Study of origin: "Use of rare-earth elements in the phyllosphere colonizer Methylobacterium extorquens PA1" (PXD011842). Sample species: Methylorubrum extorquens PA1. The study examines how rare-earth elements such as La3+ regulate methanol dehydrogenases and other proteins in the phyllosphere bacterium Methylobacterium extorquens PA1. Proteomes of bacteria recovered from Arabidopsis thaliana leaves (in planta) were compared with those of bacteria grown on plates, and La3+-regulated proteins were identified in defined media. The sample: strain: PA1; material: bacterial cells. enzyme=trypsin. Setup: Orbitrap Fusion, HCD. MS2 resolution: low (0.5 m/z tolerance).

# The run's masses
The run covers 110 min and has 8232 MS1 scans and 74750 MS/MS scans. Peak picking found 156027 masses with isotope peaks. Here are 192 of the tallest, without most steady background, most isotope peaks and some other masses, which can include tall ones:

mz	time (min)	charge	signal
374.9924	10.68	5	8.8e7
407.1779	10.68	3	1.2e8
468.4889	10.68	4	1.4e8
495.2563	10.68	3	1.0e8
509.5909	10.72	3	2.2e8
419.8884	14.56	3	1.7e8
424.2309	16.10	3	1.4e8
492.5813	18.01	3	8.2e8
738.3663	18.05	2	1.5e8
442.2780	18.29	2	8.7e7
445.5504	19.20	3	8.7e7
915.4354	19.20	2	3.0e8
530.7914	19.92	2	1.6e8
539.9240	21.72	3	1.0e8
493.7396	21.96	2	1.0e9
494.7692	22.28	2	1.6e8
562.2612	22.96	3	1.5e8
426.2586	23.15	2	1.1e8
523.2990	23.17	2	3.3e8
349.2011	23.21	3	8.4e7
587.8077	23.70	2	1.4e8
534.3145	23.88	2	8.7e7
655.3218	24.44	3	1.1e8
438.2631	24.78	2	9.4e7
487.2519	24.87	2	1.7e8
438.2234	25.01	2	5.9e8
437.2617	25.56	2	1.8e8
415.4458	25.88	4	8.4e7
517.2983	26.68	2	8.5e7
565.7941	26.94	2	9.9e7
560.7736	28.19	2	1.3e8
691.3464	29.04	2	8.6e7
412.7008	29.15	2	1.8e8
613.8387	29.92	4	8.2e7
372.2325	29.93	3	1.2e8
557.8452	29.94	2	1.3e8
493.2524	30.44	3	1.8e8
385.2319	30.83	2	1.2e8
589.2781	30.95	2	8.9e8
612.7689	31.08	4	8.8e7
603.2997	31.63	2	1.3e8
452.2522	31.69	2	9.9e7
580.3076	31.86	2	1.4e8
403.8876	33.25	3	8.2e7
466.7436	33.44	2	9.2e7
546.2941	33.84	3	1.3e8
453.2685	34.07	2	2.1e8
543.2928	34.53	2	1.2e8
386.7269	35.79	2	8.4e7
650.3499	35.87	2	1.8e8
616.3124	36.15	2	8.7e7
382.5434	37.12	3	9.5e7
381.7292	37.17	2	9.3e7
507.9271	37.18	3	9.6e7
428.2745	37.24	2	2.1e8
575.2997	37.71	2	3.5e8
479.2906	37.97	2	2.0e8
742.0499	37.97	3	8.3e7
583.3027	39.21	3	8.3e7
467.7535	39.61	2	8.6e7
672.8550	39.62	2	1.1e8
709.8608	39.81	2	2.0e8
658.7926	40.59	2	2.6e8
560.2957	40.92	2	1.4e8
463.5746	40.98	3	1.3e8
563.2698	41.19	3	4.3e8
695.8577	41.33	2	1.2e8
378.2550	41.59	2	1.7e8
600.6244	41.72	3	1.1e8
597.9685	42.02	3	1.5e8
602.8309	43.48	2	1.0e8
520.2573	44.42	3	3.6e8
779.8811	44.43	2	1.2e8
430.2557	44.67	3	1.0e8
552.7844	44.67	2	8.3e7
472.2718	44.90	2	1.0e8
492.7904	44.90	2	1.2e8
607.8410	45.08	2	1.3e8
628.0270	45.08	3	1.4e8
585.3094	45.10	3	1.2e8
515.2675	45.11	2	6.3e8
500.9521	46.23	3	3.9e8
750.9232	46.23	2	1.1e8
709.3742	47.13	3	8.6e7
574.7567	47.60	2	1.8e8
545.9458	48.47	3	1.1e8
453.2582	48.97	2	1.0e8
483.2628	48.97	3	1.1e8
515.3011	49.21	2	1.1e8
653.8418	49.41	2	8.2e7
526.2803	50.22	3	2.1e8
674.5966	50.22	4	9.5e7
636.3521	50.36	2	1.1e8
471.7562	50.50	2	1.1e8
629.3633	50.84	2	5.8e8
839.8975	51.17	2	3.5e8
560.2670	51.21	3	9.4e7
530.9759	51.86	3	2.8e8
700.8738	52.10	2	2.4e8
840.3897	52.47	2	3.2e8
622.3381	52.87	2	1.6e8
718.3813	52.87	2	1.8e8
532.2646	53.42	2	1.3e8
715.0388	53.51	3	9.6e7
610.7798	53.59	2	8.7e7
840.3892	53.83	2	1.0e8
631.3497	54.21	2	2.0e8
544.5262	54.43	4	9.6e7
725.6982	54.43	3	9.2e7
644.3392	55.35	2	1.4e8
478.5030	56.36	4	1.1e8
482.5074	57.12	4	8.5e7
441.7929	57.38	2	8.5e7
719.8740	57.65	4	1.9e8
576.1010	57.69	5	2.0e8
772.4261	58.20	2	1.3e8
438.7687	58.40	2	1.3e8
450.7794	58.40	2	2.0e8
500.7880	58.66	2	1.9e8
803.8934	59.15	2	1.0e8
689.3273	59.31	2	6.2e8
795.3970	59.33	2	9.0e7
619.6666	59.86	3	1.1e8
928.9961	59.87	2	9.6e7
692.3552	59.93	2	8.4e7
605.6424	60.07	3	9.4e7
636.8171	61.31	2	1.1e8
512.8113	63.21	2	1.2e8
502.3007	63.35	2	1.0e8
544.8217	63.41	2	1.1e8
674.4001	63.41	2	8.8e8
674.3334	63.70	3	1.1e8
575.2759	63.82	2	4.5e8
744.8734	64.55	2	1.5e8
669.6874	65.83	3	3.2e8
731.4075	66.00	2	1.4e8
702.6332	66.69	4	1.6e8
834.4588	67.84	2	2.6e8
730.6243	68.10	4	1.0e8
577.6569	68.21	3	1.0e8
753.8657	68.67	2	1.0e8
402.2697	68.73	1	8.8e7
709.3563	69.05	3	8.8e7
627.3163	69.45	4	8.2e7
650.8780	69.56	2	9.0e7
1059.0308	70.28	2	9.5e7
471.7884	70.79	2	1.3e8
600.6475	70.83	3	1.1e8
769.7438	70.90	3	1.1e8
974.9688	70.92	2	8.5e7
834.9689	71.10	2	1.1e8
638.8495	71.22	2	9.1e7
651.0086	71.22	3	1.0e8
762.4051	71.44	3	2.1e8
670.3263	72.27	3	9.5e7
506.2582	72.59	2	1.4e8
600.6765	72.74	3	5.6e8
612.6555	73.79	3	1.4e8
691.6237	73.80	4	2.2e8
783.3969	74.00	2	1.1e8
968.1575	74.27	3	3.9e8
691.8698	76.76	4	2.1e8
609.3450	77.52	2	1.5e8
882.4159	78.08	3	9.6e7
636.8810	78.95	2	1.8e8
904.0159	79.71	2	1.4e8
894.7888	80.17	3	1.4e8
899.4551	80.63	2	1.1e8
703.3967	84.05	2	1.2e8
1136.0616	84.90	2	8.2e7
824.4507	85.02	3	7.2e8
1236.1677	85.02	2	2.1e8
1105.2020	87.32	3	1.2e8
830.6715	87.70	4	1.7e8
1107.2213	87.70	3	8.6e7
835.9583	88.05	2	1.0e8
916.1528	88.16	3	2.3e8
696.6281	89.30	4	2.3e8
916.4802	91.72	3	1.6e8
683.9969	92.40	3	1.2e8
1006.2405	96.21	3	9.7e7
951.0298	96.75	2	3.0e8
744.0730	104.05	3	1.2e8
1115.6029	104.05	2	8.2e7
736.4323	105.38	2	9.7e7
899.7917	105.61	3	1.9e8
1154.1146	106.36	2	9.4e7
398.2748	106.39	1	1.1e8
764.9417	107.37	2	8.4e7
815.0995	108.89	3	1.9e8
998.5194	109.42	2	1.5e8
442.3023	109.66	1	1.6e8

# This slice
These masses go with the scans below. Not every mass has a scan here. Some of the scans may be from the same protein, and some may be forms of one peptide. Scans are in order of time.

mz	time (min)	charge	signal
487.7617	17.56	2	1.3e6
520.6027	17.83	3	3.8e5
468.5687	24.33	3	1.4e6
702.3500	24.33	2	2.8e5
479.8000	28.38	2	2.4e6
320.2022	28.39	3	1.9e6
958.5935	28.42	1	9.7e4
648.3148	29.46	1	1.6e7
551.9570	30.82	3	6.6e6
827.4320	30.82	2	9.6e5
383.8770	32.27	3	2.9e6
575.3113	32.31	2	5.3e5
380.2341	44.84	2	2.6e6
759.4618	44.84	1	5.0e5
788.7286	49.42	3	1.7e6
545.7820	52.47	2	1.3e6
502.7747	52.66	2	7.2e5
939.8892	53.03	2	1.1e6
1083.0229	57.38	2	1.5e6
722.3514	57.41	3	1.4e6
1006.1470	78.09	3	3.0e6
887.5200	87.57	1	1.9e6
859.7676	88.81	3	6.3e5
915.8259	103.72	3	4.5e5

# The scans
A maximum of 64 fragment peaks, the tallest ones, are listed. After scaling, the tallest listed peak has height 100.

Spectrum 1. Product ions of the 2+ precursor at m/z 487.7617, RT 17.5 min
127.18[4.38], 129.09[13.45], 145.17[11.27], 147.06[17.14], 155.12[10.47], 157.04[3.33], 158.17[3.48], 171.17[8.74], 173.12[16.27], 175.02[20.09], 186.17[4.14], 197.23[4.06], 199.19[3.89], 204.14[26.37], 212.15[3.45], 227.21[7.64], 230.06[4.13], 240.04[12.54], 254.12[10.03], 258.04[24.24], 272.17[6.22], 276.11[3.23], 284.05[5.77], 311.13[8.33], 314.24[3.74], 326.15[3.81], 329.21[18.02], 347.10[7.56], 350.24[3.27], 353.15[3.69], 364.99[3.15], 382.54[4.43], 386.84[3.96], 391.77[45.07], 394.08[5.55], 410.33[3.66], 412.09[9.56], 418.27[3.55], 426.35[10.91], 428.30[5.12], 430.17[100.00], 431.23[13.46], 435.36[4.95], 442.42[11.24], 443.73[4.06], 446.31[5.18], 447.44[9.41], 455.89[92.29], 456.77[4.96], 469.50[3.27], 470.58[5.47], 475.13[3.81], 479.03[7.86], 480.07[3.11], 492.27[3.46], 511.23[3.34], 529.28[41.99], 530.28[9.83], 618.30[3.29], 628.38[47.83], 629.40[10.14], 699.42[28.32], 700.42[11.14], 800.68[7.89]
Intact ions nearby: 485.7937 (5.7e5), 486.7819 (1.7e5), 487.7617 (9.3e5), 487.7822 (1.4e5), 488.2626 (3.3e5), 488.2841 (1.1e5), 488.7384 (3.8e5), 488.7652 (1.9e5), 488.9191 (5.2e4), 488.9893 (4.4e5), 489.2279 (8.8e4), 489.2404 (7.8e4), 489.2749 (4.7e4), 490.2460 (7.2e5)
Likeliest peptide: SSTAVVPEGK
Assignment confidence: confident, 99%
Marked peaks: 204.14 y2, 430.17 y4, 529.28 y5, 628.38 y6, 699.42 y7, 175.02 b2, 276.11 b3, 347.10 b4, 446.31 b5, 129.09 y1-18, 186.17 y2-18, 511.23 y5-18, 391.77 y8-18^2, 157.04 b2-18, 258.04 b3-18, 329.21 b4-18, 428.30 b5-18, 147.06 y1 or a2, 431.23 y4+i, 530.28 y5+i, 629.40 y6+i, 700.42 y7+i

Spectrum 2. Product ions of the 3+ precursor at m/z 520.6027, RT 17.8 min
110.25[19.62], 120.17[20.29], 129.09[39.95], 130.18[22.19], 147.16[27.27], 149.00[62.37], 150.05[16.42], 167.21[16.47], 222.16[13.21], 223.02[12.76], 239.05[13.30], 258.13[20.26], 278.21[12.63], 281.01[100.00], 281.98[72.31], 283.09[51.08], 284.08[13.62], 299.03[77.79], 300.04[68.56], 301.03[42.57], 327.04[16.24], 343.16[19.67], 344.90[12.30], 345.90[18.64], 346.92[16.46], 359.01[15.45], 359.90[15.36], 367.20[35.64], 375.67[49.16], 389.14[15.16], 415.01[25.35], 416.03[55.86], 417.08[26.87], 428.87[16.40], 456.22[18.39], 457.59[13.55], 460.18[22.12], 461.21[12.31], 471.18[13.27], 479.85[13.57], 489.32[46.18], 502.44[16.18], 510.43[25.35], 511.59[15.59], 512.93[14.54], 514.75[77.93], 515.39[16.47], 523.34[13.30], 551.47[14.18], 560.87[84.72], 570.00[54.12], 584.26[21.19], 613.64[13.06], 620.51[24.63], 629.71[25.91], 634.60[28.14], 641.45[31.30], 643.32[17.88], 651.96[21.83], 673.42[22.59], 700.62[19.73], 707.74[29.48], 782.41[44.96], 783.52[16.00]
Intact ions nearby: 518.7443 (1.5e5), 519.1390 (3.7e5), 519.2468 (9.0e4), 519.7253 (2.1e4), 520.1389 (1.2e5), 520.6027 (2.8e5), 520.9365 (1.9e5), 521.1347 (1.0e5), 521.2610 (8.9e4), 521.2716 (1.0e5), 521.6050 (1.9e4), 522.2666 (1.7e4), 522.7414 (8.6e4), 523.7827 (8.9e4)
Likeliest peptide: RVSLQGHGSDTFQK
Assignment confidence: confident, 99%
Marked peaks: 147.16 y1, 523.34 y4, 782.41 y7, 460.18 y8^2, 343.16 b3, 456.22 b4, 584.26 b5, 641.45 b6, 570.00 b11^2, 643.32 b12^2, 129.09 a1 or y1-18, 514.75 precursor-18^3, 110.25 immonium H, 120.17 immonium F, 783.52 y7+i

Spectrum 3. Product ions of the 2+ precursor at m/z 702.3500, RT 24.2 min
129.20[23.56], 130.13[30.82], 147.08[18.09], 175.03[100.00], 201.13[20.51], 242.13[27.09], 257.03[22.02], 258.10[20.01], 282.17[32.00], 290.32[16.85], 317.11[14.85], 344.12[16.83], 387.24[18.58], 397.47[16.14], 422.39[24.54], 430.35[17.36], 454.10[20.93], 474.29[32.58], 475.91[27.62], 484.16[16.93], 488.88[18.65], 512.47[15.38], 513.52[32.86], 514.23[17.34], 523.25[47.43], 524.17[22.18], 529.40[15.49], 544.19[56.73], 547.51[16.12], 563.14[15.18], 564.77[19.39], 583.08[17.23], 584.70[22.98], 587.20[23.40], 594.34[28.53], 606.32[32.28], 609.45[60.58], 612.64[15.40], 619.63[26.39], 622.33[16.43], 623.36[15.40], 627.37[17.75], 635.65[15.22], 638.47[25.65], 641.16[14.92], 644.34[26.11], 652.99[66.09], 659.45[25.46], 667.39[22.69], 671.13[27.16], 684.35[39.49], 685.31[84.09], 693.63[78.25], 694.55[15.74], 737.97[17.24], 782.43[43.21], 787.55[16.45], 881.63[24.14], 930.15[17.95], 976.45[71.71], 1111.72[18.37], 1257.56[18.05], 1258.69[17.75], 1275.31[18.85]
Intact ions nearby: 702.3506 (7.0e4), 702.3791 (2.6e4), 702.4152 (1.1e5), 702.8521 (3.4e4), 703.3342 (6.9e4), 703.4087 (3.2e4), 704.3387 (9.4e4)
Against scan 2, the neutral mass is about 156.10 Da lighter. Recurring here: scan 2's y1, y4 and y7.
Likeliest peptide: VSLQGHGSDTFQK
Assignment confidence: confident, 99%
Marked peaks: 147.08 y1, 422.39 y3, 523.25 y4, 638.47 y5, 782.43 y7, 976.45 y9, 488.88 y9^2, 609.45 y11^2, 652.99 y12^2, 622.33 b6, 881.63 b9, 1257.56 b12, 129.20 y1-18, 282.17 b3-18, 1111.72 b11-18, 693.63 precursor-18^2, 524.17 y4+i, 1258.69 b12+i

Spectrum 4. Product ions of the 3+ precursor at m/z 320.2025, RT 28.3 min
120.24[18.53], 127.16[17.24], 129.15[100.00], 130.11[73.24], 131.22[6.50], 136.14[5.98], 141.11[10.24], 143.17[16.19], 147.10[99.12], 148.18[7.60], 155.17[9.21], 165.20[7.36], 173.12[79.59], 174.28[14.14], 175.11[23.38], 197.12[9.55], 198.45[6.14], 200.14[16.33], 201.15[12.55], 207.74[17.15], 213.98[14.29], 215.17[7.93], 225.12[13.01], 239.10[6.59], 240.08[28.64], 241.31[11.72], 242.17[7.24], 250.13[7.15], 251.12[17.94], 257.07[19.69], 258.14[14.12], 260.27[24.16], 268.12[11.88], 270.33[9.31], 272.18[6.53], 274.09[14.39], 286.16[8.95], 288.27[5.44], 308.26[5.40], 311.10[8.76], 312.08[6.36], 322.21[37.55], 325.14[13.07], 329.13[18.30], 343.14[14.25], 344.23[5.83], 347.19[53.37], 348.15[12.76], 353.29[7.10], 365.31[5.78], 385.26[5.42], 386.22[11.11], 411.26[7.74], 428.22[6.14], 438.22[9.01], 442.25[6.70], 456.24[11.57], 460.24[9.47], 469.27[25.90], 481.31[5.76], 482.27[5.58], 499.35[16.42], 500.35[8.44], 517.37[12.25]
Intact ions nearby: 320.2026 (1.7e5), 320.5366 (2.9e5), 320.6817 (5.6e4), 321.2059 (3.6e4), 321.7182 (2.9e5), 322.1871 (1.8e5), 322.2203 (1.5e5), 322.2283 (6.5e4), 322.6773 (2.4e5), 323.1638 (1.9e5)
Likeliest peptide: AKELGLSIK
Assignment confidence: confident, 99%
Marked peaks: 147.10 y1, 260.27 y2, 347.19 y3, 460.24 y4, 517.37 y5, 200.14 b2, 442.25 b4, 129.15 y1-18, 481.31 b5-18, 499.35 b5 or y5-18

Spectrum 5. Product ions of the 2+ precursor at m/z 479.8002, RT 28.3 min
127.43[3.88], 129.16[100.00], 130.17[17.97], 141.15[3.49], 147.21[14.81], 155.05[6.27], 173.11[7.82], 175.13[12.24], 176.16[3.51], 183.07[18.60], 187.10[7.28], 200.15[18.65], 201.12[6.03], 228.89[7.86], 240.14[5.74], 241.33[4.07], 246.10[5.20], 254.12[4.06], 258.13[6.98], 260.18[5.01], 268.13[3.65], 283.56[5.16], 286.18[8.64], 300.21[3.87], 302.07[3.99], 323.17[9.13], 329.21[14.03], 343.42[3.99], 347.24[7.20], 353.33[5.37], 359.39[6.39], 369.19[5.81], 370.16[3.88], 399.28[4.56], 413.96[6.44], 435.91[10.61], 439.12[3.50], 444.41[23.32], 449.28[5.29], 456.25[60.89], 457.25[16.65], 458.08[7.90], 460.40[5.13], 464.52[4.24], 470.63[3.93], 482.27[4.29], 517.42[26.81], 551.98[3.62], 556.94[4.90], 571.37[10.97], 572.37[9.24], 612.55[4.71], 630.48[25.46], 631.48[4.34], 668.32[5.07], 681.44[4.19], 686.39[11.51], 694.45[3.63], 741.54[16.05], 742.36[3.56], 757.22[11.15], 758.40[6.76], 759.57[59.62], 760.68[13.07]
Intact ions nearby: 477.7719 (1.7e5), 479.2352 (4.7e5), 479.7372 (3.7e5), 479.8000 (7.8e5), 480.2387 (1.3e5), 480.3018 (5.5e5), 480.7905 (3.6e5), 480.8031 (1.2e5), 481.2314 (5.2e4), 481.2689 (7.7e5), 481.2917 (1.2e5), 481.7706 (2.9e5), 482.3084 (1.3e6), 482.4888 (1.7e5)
Same neutral mass as scan 4, in a different charge state and at about the same time. The peaks in common include scan 4's b2, y1, y2, y3, y4 and y5.
Likeliest peptide: AKELGLSIK
Assignment confidence: confident, 99%
Marked peaks: 147.21 y1, 260.18 y2, 347.24 y3, 460.40 y4, 517.42 y5, 630.48 y6, 759.57 y7, 444.41 y8^2, 200.15 b2, 329.21 b3, 129.16 y1-18, 741.54 y7-18, 183.07 b2-17, 482.27 b5-17, 681.44 b7-18, 631.48 y6+i, 742.36 y7-18+i, 760.68 y7+i

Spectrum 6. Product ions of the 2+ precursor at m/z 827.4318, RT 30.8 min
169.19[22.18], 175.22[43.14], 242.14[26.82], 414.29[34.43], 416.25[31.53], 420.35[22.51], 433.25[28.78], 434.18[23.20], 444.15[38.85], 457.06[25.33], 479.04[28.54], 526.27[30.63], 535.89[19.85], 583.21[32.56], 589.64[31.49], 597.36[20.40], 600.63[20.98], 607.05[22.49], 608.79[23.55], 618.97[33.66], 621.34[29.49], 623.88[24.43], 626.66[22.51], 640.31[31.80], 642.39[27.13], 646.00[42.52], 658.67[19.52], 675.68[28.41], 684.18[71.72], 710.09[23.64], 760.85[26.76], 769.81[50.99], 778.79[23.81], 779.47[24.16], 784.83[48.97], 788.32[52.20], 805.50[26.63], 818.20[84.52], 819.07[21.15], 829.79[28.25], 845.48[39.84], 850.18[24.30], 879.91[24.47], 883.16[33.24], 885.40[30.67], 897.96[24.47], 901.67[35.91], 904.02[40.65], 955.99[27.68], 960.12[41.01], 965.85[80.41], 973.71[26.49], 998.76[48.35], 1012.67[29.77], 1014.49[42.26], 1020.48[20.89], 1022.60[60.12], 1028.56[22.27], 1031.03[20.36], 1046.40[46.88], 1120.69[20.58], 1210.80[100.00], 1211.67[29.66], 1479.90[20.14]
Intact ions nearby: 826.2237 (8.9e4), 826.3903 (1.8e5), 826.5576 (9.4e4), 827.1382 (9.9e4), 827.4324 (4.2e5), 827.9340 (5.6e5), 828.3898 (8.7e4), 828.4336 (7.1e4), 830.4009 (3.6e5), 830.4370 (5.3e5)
Likeliest peptide: SAERPTGEVSPPSAIR
Assignment confidence: fairly confident, 90%
Marked peaks: 175.22 y1, 640.31 y6, 1012.67 y10, 1210.80 y12, 444.15 b4, 642.39 b6, 1014.49 b10, 1479.90 b15, 416.25 a4, 684.18 y13^2 or b14^2, 818.20 precursor-18^2, 1211.67 y12+i

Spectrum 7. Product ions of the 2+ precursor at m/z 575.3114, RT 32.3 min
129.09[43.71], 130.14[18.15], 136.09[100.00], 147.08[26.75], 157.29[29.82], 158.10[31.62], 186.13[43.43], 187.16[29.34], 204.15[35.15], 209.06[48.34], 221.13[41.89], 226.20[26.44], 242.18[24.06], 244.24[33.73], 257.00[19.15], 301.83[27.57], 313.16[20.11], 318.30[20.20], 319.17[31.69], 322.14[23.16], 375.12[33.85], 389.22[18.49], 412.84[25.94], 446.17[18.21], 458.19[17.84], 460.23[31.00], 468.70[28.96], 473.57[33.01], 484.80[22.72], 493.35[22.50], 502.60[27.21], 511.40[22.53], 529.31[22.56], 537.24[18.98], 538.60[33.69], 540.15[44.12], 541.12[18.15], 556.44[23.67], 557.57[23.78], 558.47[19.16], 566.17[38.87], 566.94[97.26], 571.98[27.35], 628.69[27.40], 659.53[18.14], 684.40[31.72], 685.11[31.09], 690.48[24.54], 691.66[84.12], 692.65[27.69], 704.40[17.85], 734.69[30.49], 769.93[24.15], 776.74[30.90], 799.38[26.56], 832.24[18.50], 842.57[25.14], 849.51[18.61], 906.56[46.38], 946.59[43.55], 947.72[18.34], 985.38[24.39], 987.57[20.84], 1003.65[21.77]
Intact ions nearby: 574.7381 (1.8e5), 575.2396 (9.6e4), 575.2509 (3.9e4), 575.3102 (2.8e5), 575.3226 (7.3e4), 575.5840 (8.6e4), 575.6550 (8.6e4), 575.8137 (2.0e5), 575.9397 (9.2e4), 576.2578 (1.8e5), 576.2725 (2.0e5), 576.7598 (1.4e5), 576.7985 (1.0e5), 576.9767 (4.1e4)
Likeliest peptide: VGRFPFAGNGK
Assignment confidence: confident, 99%
Marked peaks: 147.08 y1, 204.15 y2, 318.30 y3, 375.12 y4, 446.17 y5, 690.48 y7, 157.29 b2, 313.16 b3, 460.23 b4, 704.40 b6, 946.59 b9, 1003.65 b10, 186.13 y2-18, 985.38 b10-18, 129.09 a2, 566.17 precursor-18^2, 947.72 b9+i

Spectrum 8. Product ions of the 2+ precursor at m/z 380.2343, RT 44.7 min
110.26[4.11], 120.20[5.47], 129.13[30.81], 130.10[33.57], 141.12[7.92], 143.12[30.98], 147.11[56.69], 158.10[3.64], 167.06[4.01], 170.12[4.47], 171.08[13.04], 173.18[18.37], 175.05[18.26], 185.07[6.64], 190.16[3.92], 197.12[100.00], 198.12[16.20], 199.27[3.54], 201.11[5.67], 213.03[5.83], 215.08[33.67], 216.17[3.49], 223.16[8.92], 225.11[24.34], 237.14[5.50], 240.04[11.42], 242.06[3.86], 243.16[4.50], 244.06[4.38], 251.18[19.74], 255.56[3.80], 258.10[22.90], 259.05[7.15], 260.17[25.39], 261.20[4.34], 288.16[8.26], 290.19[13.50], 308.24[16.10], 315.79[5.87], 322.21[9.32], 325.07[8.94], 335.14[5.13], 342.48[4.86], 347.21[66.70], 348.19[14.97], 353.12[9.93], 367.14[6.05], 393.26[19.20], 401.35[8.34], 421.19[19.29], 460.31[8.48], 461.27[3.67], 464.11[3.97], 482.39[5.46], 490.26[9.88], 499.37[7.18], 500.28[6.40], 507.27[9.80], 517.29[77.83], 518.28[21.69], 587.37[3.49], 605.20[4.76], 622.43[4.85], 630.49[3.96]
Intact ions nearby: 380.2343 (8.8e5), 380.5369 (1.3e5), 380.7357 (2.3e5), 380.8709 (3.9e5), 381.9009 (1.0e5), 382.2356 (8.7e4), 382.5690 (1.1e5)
Against scan 4, this peptide measures about 199.13 Da lighter. Recurring here: that scan's y1, y2, y3, y4 and y5.
Likeliest peptide: ELGLSIK
Assignment confidence: confident, 99%
Marked peaks: 147.11 y1, 260.17 y2, 347.21 y3, 460.31 y4, 517.29 y5, 630.49 y6, 129.13 y1-18, 499.37 y5-18, 225.11 b2-18, 482.39 b5-18, 215.08 a2, 518.28 y5+i

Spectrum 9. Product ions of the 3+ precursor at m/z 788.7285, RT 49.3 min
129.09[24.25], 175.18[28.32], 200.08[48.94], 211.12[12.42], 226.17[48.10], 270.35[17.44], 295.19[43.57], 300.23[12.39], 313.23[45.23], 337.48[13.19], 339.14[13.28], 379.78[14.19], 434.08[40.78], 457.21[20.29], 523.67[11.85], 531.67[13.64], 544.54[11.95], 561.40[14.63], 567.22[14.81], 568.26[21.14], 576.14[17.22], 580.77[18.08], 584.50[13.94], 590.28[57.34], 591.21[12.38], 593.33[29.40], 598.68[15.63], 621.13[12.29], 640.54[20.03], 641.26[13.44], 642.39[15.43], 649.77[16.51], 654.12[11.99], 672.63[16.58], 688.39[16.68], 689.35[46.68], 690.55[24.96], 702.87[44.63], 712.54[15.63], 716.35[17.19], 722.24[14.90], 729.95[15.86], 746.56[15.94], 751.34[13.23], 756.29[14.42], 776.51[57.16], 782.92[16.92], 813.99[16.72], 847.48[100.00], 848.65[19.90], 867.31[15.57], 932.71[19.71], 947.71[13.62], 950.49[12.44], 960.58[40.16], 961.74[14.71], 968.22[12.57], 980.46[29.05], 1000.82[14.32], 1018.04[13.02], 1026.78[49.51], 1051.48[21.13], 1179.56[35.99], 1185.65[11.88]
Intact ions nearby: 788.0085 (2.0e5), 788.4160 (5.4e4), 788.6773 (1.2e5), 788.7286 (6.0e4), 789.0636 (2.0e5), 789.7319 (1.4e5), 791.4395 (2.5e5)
Likeliest peptide: AKIPGC[Carbamidomethyl]TYC[Carbamidomethyl]QPQIASVGVTEGK
Assignment confidence: confident, 99%
Marked peaks: 434.08 y4, 590.28 y6, 689.35 y7, 776.51 y8, 847.48 y9, 960.58 y10, 1185.65 y12, 593.33 y12^2, 1026.78 y19^2, 200.08 b2, 313.23 b3, 1051.48 b9, 1179.56 b10, 702.87 b12^2, 129.09 y1-18, 584.50 y12-18^2, 295.19 b3-18, 782.92 precursor-18^3, 591.21 y6+i, 690.55 y7+i, 848.65 y9+i, 961.74 y10+i

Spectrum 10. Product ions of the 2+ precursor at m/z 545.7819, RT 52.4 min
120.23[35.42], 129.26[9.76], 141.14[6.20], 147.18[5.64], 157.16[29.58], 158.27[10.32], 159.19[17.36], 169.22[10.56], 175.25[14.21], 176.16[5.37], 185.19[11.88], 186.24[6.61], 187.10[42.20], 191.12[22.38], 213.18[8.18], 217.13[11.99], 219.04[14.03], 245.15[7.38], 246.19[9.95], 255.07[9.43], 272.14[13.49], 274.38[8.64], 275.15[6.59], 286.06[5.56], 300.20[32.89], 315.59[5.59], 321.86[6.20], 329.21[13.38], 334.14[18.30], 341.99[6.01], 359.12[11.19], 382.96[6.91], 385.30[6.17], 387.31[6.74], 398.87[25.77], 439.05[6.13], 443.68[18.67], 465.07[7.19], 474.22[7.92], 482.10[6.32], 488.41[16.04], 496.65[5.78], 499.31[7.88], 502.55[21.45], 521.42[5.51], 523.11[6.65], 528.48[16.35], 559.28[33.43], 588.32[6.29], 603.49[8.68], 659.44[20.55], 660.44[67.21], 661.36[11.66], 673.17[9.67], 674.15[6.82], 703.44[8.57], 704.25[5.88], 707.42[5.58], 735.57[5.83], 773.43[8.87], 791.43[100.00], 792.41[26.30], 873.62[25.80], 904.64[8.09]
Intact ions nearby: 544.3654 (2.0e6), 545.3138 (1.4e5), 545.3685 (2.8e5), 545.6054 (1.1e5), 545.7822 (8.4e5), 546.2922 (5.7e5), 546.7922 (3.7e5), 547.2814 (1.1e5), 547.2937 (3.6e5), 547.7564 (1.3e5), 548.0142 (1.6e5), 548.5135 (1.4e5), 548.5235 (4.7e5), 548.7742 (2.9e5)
Likeliest peptide: DAIMTAELAR
Assignment confidence: confident, 99%
Marked peaks: 175.25 y1, 246.19 y2, 559.28 y5, 660.44 y6, 791.43 y7, 904.64 y8, 187.10 b2, 300.20 b3, 157.16 y1-18, 773.43 y7-18, 159.19 a2, 272.14 a3, 488.41 y4 or y9^2, 661.36 y6+i, 792.41 y7+i

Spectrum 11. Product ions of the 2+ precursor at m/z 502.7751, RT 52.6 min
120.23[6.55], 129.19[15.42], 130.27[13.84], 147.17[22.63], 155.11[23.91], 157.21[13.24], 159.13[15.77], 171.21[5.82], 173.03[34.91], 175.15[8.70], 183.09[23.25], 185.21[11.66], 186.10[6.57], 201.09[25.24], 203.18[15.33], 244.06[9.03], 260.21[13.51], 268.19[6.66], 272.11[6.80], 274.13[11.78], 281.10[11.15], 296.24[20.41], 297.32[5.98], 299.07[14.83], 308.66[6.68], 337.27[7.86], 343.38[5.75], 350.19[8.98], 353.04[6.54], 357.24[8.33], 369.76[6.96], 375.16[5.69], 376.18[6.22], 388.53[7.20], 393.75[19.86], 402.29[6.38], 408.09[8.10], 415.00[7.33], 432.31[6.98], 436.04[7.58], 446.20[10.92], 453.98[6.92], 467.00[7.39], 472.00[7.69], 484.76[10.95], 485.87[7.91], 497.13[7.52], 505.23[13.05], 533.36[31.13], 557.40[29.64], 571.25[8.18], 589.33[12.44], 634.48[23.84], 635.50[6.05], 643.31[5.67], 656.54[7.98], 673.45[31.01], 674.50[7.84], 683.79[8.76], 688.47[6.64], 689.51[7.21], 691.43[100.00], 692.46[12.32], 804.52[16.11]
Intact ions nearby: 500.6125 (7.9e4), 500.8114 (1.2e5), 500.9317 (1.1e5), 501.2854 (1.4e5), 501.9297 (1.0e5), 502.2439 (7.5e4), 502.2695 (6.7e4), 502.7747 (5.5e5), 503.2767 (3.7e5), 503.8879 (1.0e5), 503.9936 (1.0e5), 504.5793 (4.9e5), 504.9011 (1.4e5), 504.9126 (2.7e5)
Likeliest peptide: EALGTSWIK
Assignment confidence: confident, 99%
Marked peaks: 147.17 y1, 260.21 y2, 446.20 y3, 533.36 y4, 634.48 y5, 691.43 y6, 804.52 y7, 201.09 b2, 129.19 y1-18, 673.45 y6-18, 183.09 b2-18, 296.24 b3-18, 173.03 a2, 159.13 immonium W, 635.50 y5+i, 692.46 y6+i

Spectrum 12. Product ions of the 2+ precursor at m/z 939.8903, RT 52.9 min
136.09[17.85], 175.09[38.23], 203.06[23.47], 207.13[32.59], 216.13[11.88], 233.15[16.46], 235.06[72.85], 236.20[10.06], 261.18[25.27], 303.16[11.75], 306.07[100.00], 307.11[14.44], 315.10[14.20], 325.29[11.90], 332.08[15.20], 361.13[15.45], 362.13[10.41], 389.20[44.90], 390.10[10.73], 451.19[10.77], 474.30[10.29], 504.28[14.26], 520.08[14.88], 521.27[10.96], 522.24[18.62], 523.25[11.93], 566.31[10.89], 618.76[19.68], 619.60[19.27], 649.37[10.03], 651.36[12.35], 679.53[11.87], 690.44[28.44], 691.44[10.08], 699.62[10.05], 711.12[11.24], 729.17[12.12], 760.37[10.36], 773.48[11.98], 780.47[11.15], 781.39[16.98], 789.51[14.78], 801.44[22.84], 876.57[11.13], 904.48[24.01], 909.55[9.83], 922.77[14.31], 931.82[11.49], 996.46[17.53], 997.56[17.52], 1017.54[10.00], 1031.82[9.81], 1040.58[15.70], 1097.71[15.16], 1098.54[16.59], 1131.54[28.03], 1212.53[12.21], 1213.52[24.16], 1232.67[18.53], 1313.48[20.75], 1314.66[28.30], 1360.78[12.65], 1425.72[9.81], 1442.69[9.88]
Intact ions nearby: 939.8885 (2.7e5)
Likeliest peptide: AYAMETDTSEEEAFER
Assignment confidence: confident, 99%
Marked peaks: 175.09 y1, 451.19 y3, 522.24 y4, 651.36 y5, 780.47 y6, 996.46 y8, 1212.53 y10, 1313.48 y11, 1442.69 y12, 904.48 y15^2, 235.06 b2, 306.07 b3, 566.31 b5, 207.13 a2, 136.09 immonium Y

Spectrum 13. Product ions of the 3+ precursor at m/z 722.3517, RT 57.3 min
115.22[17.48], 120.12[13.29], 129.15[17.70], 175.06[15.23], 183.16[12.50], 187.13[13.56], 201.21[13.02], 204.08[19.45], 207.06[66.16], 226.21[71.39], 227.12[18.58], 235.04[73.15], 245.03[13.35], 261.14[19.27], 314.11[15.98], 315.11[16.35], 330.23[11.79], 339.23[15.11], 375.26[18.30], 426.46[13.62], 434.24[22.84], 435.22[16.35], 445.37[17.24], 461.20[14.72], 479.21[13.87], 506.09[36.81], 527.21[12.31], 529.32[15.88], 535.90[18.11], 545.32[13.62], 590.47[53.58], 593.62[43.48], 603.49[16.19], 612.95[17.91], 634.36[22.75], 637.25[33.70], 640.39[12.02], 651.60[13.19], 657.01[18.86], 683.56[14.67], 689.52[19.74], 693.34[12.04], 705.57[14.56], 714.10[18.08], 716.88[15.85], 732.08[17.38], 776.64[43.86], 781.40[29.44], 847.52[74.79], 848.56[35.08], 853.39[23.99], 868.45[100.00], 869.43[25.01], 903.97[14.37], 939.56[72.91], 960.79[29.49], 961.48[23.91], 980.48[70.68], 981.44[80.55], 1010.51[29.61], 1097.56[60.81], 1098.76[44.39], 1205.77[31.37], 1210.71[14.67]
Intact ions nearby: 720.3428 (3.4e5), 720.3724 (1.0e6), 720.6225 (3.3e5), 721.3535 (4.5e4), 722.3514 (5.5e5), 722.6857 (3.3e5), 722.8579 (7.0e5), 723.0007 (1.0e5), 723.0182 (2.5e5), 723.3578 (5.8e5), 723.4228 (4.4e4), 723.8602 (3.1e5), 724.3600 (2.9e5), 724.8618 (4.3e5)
Compared with scan 9, this peptide measures about 199.13 Da lighter. Shared peaks include that scan's y4, y6, y7, y8, y9, y10 and y12^2. Moved by the same mass, divided by the ion's charge: that scan's b10 to 980.48 (b8 here), b12^2 to 603.49 (b10^2 here).
Likeliest peptide: IPGC[Carbamidomethyl]TYC[Carbamidomethyl]QPQIASVGVTEGK
Assignment confidence: confident, 99%
Marked peaks: 204.08 y2, 434.24 y4, 590.47 y6, 689.52 y7, 776.64 y8, 847.52 y9, 960.79 y10, 593.62 y12^2, 529.32 b5, 980.48 b8, 1205.77 b10, 603.49 b10^2, 981.44 b18^2, 129.15 y1-18, 183.16 a2, 848.56 y9+i

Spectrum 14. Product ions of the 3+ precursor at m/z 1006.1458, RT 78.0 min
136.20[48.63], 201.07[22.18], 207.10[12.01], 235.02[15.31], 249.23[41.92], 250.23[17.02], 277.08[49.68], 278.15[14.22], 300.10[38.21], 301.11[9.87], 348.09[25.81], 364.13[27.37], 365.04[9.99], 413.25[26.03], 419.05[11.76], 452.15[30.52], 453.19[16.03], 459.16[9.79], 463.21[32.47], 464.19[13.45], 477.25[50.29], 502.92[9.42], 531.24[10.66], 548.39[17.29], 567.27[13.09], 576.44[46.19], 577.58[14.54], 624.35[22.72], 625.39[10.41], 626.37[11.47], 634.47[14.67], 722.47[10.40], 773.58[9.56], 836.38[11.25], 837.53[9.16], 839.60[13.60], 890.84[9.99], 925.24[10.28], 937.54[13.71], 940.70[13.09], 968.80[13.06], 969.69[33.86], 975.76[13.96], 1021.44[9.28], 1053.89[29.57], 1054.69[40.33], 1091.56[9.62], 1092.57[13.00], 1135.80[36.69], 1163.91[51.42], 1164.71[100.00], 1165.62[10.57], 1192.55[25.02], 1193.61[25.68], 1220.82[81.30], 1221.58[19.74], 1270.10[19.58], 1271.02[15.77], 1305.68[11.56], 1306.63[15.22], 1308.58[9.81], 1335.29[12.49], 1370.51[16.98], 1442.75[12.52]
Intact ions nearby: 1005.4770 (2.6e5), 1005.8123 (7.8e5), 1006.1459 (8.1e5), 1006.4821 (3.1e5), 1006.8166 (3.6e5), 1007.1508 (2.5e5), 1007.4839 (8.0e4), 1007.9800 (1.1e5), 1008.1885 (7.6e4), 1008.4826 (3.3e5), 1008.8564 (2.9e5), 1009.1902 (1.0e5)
Likeliest peptide: unidentified

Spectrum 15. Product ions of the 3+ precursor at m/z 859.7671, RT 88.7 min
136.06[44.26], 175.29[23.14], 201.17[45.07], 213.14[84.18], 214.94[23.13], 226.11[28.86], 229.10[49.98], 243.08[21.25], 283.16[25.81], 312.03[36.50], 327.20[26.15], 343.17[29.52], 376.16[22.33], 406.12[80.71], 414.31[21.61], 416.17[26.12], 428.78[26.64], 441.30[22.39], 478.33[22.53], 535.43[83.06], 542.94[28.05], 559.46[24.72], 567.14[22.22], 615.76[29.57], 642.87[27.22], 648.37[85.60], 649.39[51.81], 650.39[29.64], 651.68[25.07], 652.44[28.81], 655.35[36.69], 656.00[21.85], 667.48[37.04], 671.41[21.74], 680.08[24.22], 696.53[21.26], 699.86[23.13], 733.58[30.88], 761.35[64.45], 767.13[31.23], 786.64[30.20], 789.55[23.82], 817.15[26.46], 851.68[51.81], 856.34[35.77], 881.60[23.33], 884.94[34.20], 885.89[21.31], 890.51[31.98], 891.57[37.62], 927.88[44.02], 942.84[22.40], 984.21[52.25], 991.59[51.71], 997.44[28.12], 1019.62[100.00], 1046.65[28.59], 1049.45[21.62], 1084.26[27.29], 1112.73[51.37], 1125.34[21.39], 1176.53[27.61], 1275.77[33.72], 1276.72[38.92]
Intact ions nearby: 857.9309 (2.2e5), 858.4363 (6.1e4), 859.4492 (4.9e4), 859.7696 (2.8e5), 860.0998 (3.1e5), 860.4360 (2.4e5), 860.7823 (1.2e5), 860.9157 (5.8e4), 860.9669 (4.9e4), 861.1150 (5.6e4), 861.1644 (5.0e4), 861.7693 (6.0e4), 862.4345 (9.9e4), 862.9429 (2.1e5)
Likeliest peptide: VEVIGDRETLYPDVTELLEAC[Carbamidomethyl]R
Assignment confidence: confident, 99%
Marked peaks: 175.29 y1, 406.12 y3, 535.43 y4, 648.37 y5, 761.35 y6, 890.51 y7, 991.59 y8, 733.58 y12^2, 656.00 y16^3, 229.10 b2, 441.30 b4, 1112.73 b10, 1275.77 b11, 642.87 y11-18^2, 881.60 b8-17, 201.17 a2, 136.06 immonium Y

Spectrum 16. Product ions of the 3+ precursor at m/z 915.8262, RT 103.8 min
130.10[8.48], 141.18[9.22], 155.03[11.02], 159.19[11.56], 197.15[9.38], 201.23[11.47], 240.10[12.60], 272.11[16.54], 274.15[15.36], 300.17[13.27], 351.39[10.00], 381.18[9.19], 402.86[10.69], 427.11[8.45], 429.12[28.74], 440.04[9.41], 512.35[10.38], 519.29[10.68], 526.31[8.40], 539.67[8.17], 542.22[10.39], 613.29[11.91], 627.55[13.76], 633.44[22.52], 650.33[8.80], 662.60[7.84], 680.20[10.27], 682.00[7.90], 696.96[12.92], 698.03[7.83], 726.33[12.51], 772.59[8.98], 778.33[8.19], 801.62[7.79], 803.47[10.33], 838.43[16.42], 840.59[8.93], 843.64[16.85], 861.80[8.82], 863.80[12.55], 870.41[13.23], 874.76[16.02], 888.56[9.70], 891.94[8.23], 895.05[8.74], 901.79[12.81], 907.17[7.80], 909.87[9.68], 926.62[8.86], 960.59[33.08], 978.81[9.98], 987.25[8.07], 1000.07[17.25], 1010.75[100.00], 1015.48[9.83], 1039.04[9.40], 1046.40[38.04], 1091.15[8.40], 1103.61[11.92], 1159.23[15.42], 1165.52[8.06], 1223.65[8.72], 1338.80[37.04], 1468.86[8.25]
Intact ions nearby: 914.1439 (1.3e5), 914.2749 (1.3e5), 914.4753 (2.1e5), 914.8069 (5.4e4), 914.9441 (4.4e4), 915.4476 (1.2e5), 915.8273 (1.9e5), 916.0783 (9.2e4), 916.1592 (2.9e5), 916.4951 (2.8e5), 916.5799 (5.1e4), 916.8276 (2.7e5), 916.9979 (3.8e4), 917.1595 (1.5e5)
Likeliest peptide: IWELLAPAAEALEPDHPLAASVLYR
Assignment confidence: fairly confident, 90%
Marked peaks: 1338.80 y12, 926.62 y17^2, 1010.75 y19^2, 1046.40 y20^2, 1159.23 y22^2, 300.17 b2, 429.12 b3, 542.22 b4, 726.33 b6, 1165.52 b11, 801.62 b15-18^2, 272.11 a2, 1223.65 y23^2 or y11-18, 909.87 precursor-18^3, 159.19 immonium W

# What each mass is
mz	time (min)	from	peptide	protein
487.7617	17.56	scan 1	SSTAVVPEGK	Serine/threonine protein kinase (A0AAX3WCG6)
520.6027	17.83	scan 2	RVSLQGHGSDTFQK	thiG
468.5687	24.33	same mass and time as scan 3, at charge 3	VSLQGHGSDTFQK	thiG
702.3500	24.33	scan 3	VSLQGHGSDTFQK	thiG
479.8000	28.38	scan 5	AKELGLSIK	lpdA
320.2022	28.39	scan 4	AKELGLSIK	lpdA
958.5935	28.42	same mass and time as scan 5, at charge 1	AKELGLSIK	lpdA
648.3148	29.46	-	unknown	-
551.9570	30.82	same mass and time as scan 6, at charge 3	SAERPTGEVSPPSAIR	Serine/threonine protein kinase (A0AAX3WCG6)
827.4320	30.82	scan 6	SAERPTGEVSPPSAIR	Serine/threonine protein kinase (A0AAX3WCG6)
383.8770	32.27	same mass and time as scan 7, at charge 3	VGRFPFAGNGK	lpdA
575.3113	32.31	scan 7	VGRFPFAGNGK	lpdA
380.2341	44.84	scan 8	ELGLSIK	lpdA
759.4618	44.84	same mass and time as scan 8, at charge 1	ELGLSIK	lpdA
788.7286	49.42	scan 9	AKIPGC[Carbamidomethyl]TYC[Carbamidomethyl]QPQIASVGVTEGK	lpdA
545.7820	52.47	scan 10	DAIMTAELAR	thiG
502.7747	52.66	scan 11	EALGTSWIK	thiG
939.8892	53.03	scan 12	AYAMETDTSEEEAFER	DUF5076 domain-containing protein (A0AAX3WBI4)
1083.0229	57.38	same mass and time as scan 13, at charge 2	IPGC[Carbamidomethyl]TYC[Carbamidomethyl]QPQIASVGVTEGK	lpdA
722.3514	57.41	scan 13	IPGC[Carbamidomethyl]TYC[Carbamidomethyl]QPQIASVGVTEGK	lpdA
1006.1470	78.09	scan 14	unknown	-
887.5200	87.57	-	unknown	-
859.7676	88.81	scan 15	VEVIGDRETLYPDVTELLEAC[Carbamidomethyl]R	thiG
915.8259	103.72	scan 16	IWELLAPAAEALEPDHPLAASVLYR	HEAT repeat domain-containing protein (A0AAX3WHN7)

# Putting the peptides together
- Scans 1 and 6: 2 peptides of Serine/threonine protein kinase (KEC54_22785, A0AAX3WCG6, Methylorubrum extorquens). These scans cover residues 55-80 of its 103 residues.
- Scans 2, 3, 10, 11 and 15: 5 peptides of Multifunctional fusion protein (thiG, A0A2N9AY95, Methylorubrum extorquens). These scans cover residues 65-78 and 96-136 of its 482 residues.
- Scans 4, 5, 7, 8, 9 and 13: 5 peptides of Dihydrolipoyl dehydrogenase (lpdA, A0A1S1PD85, Methylorubrum extorquens). These scans cover residues 358-399 of its 479 residues.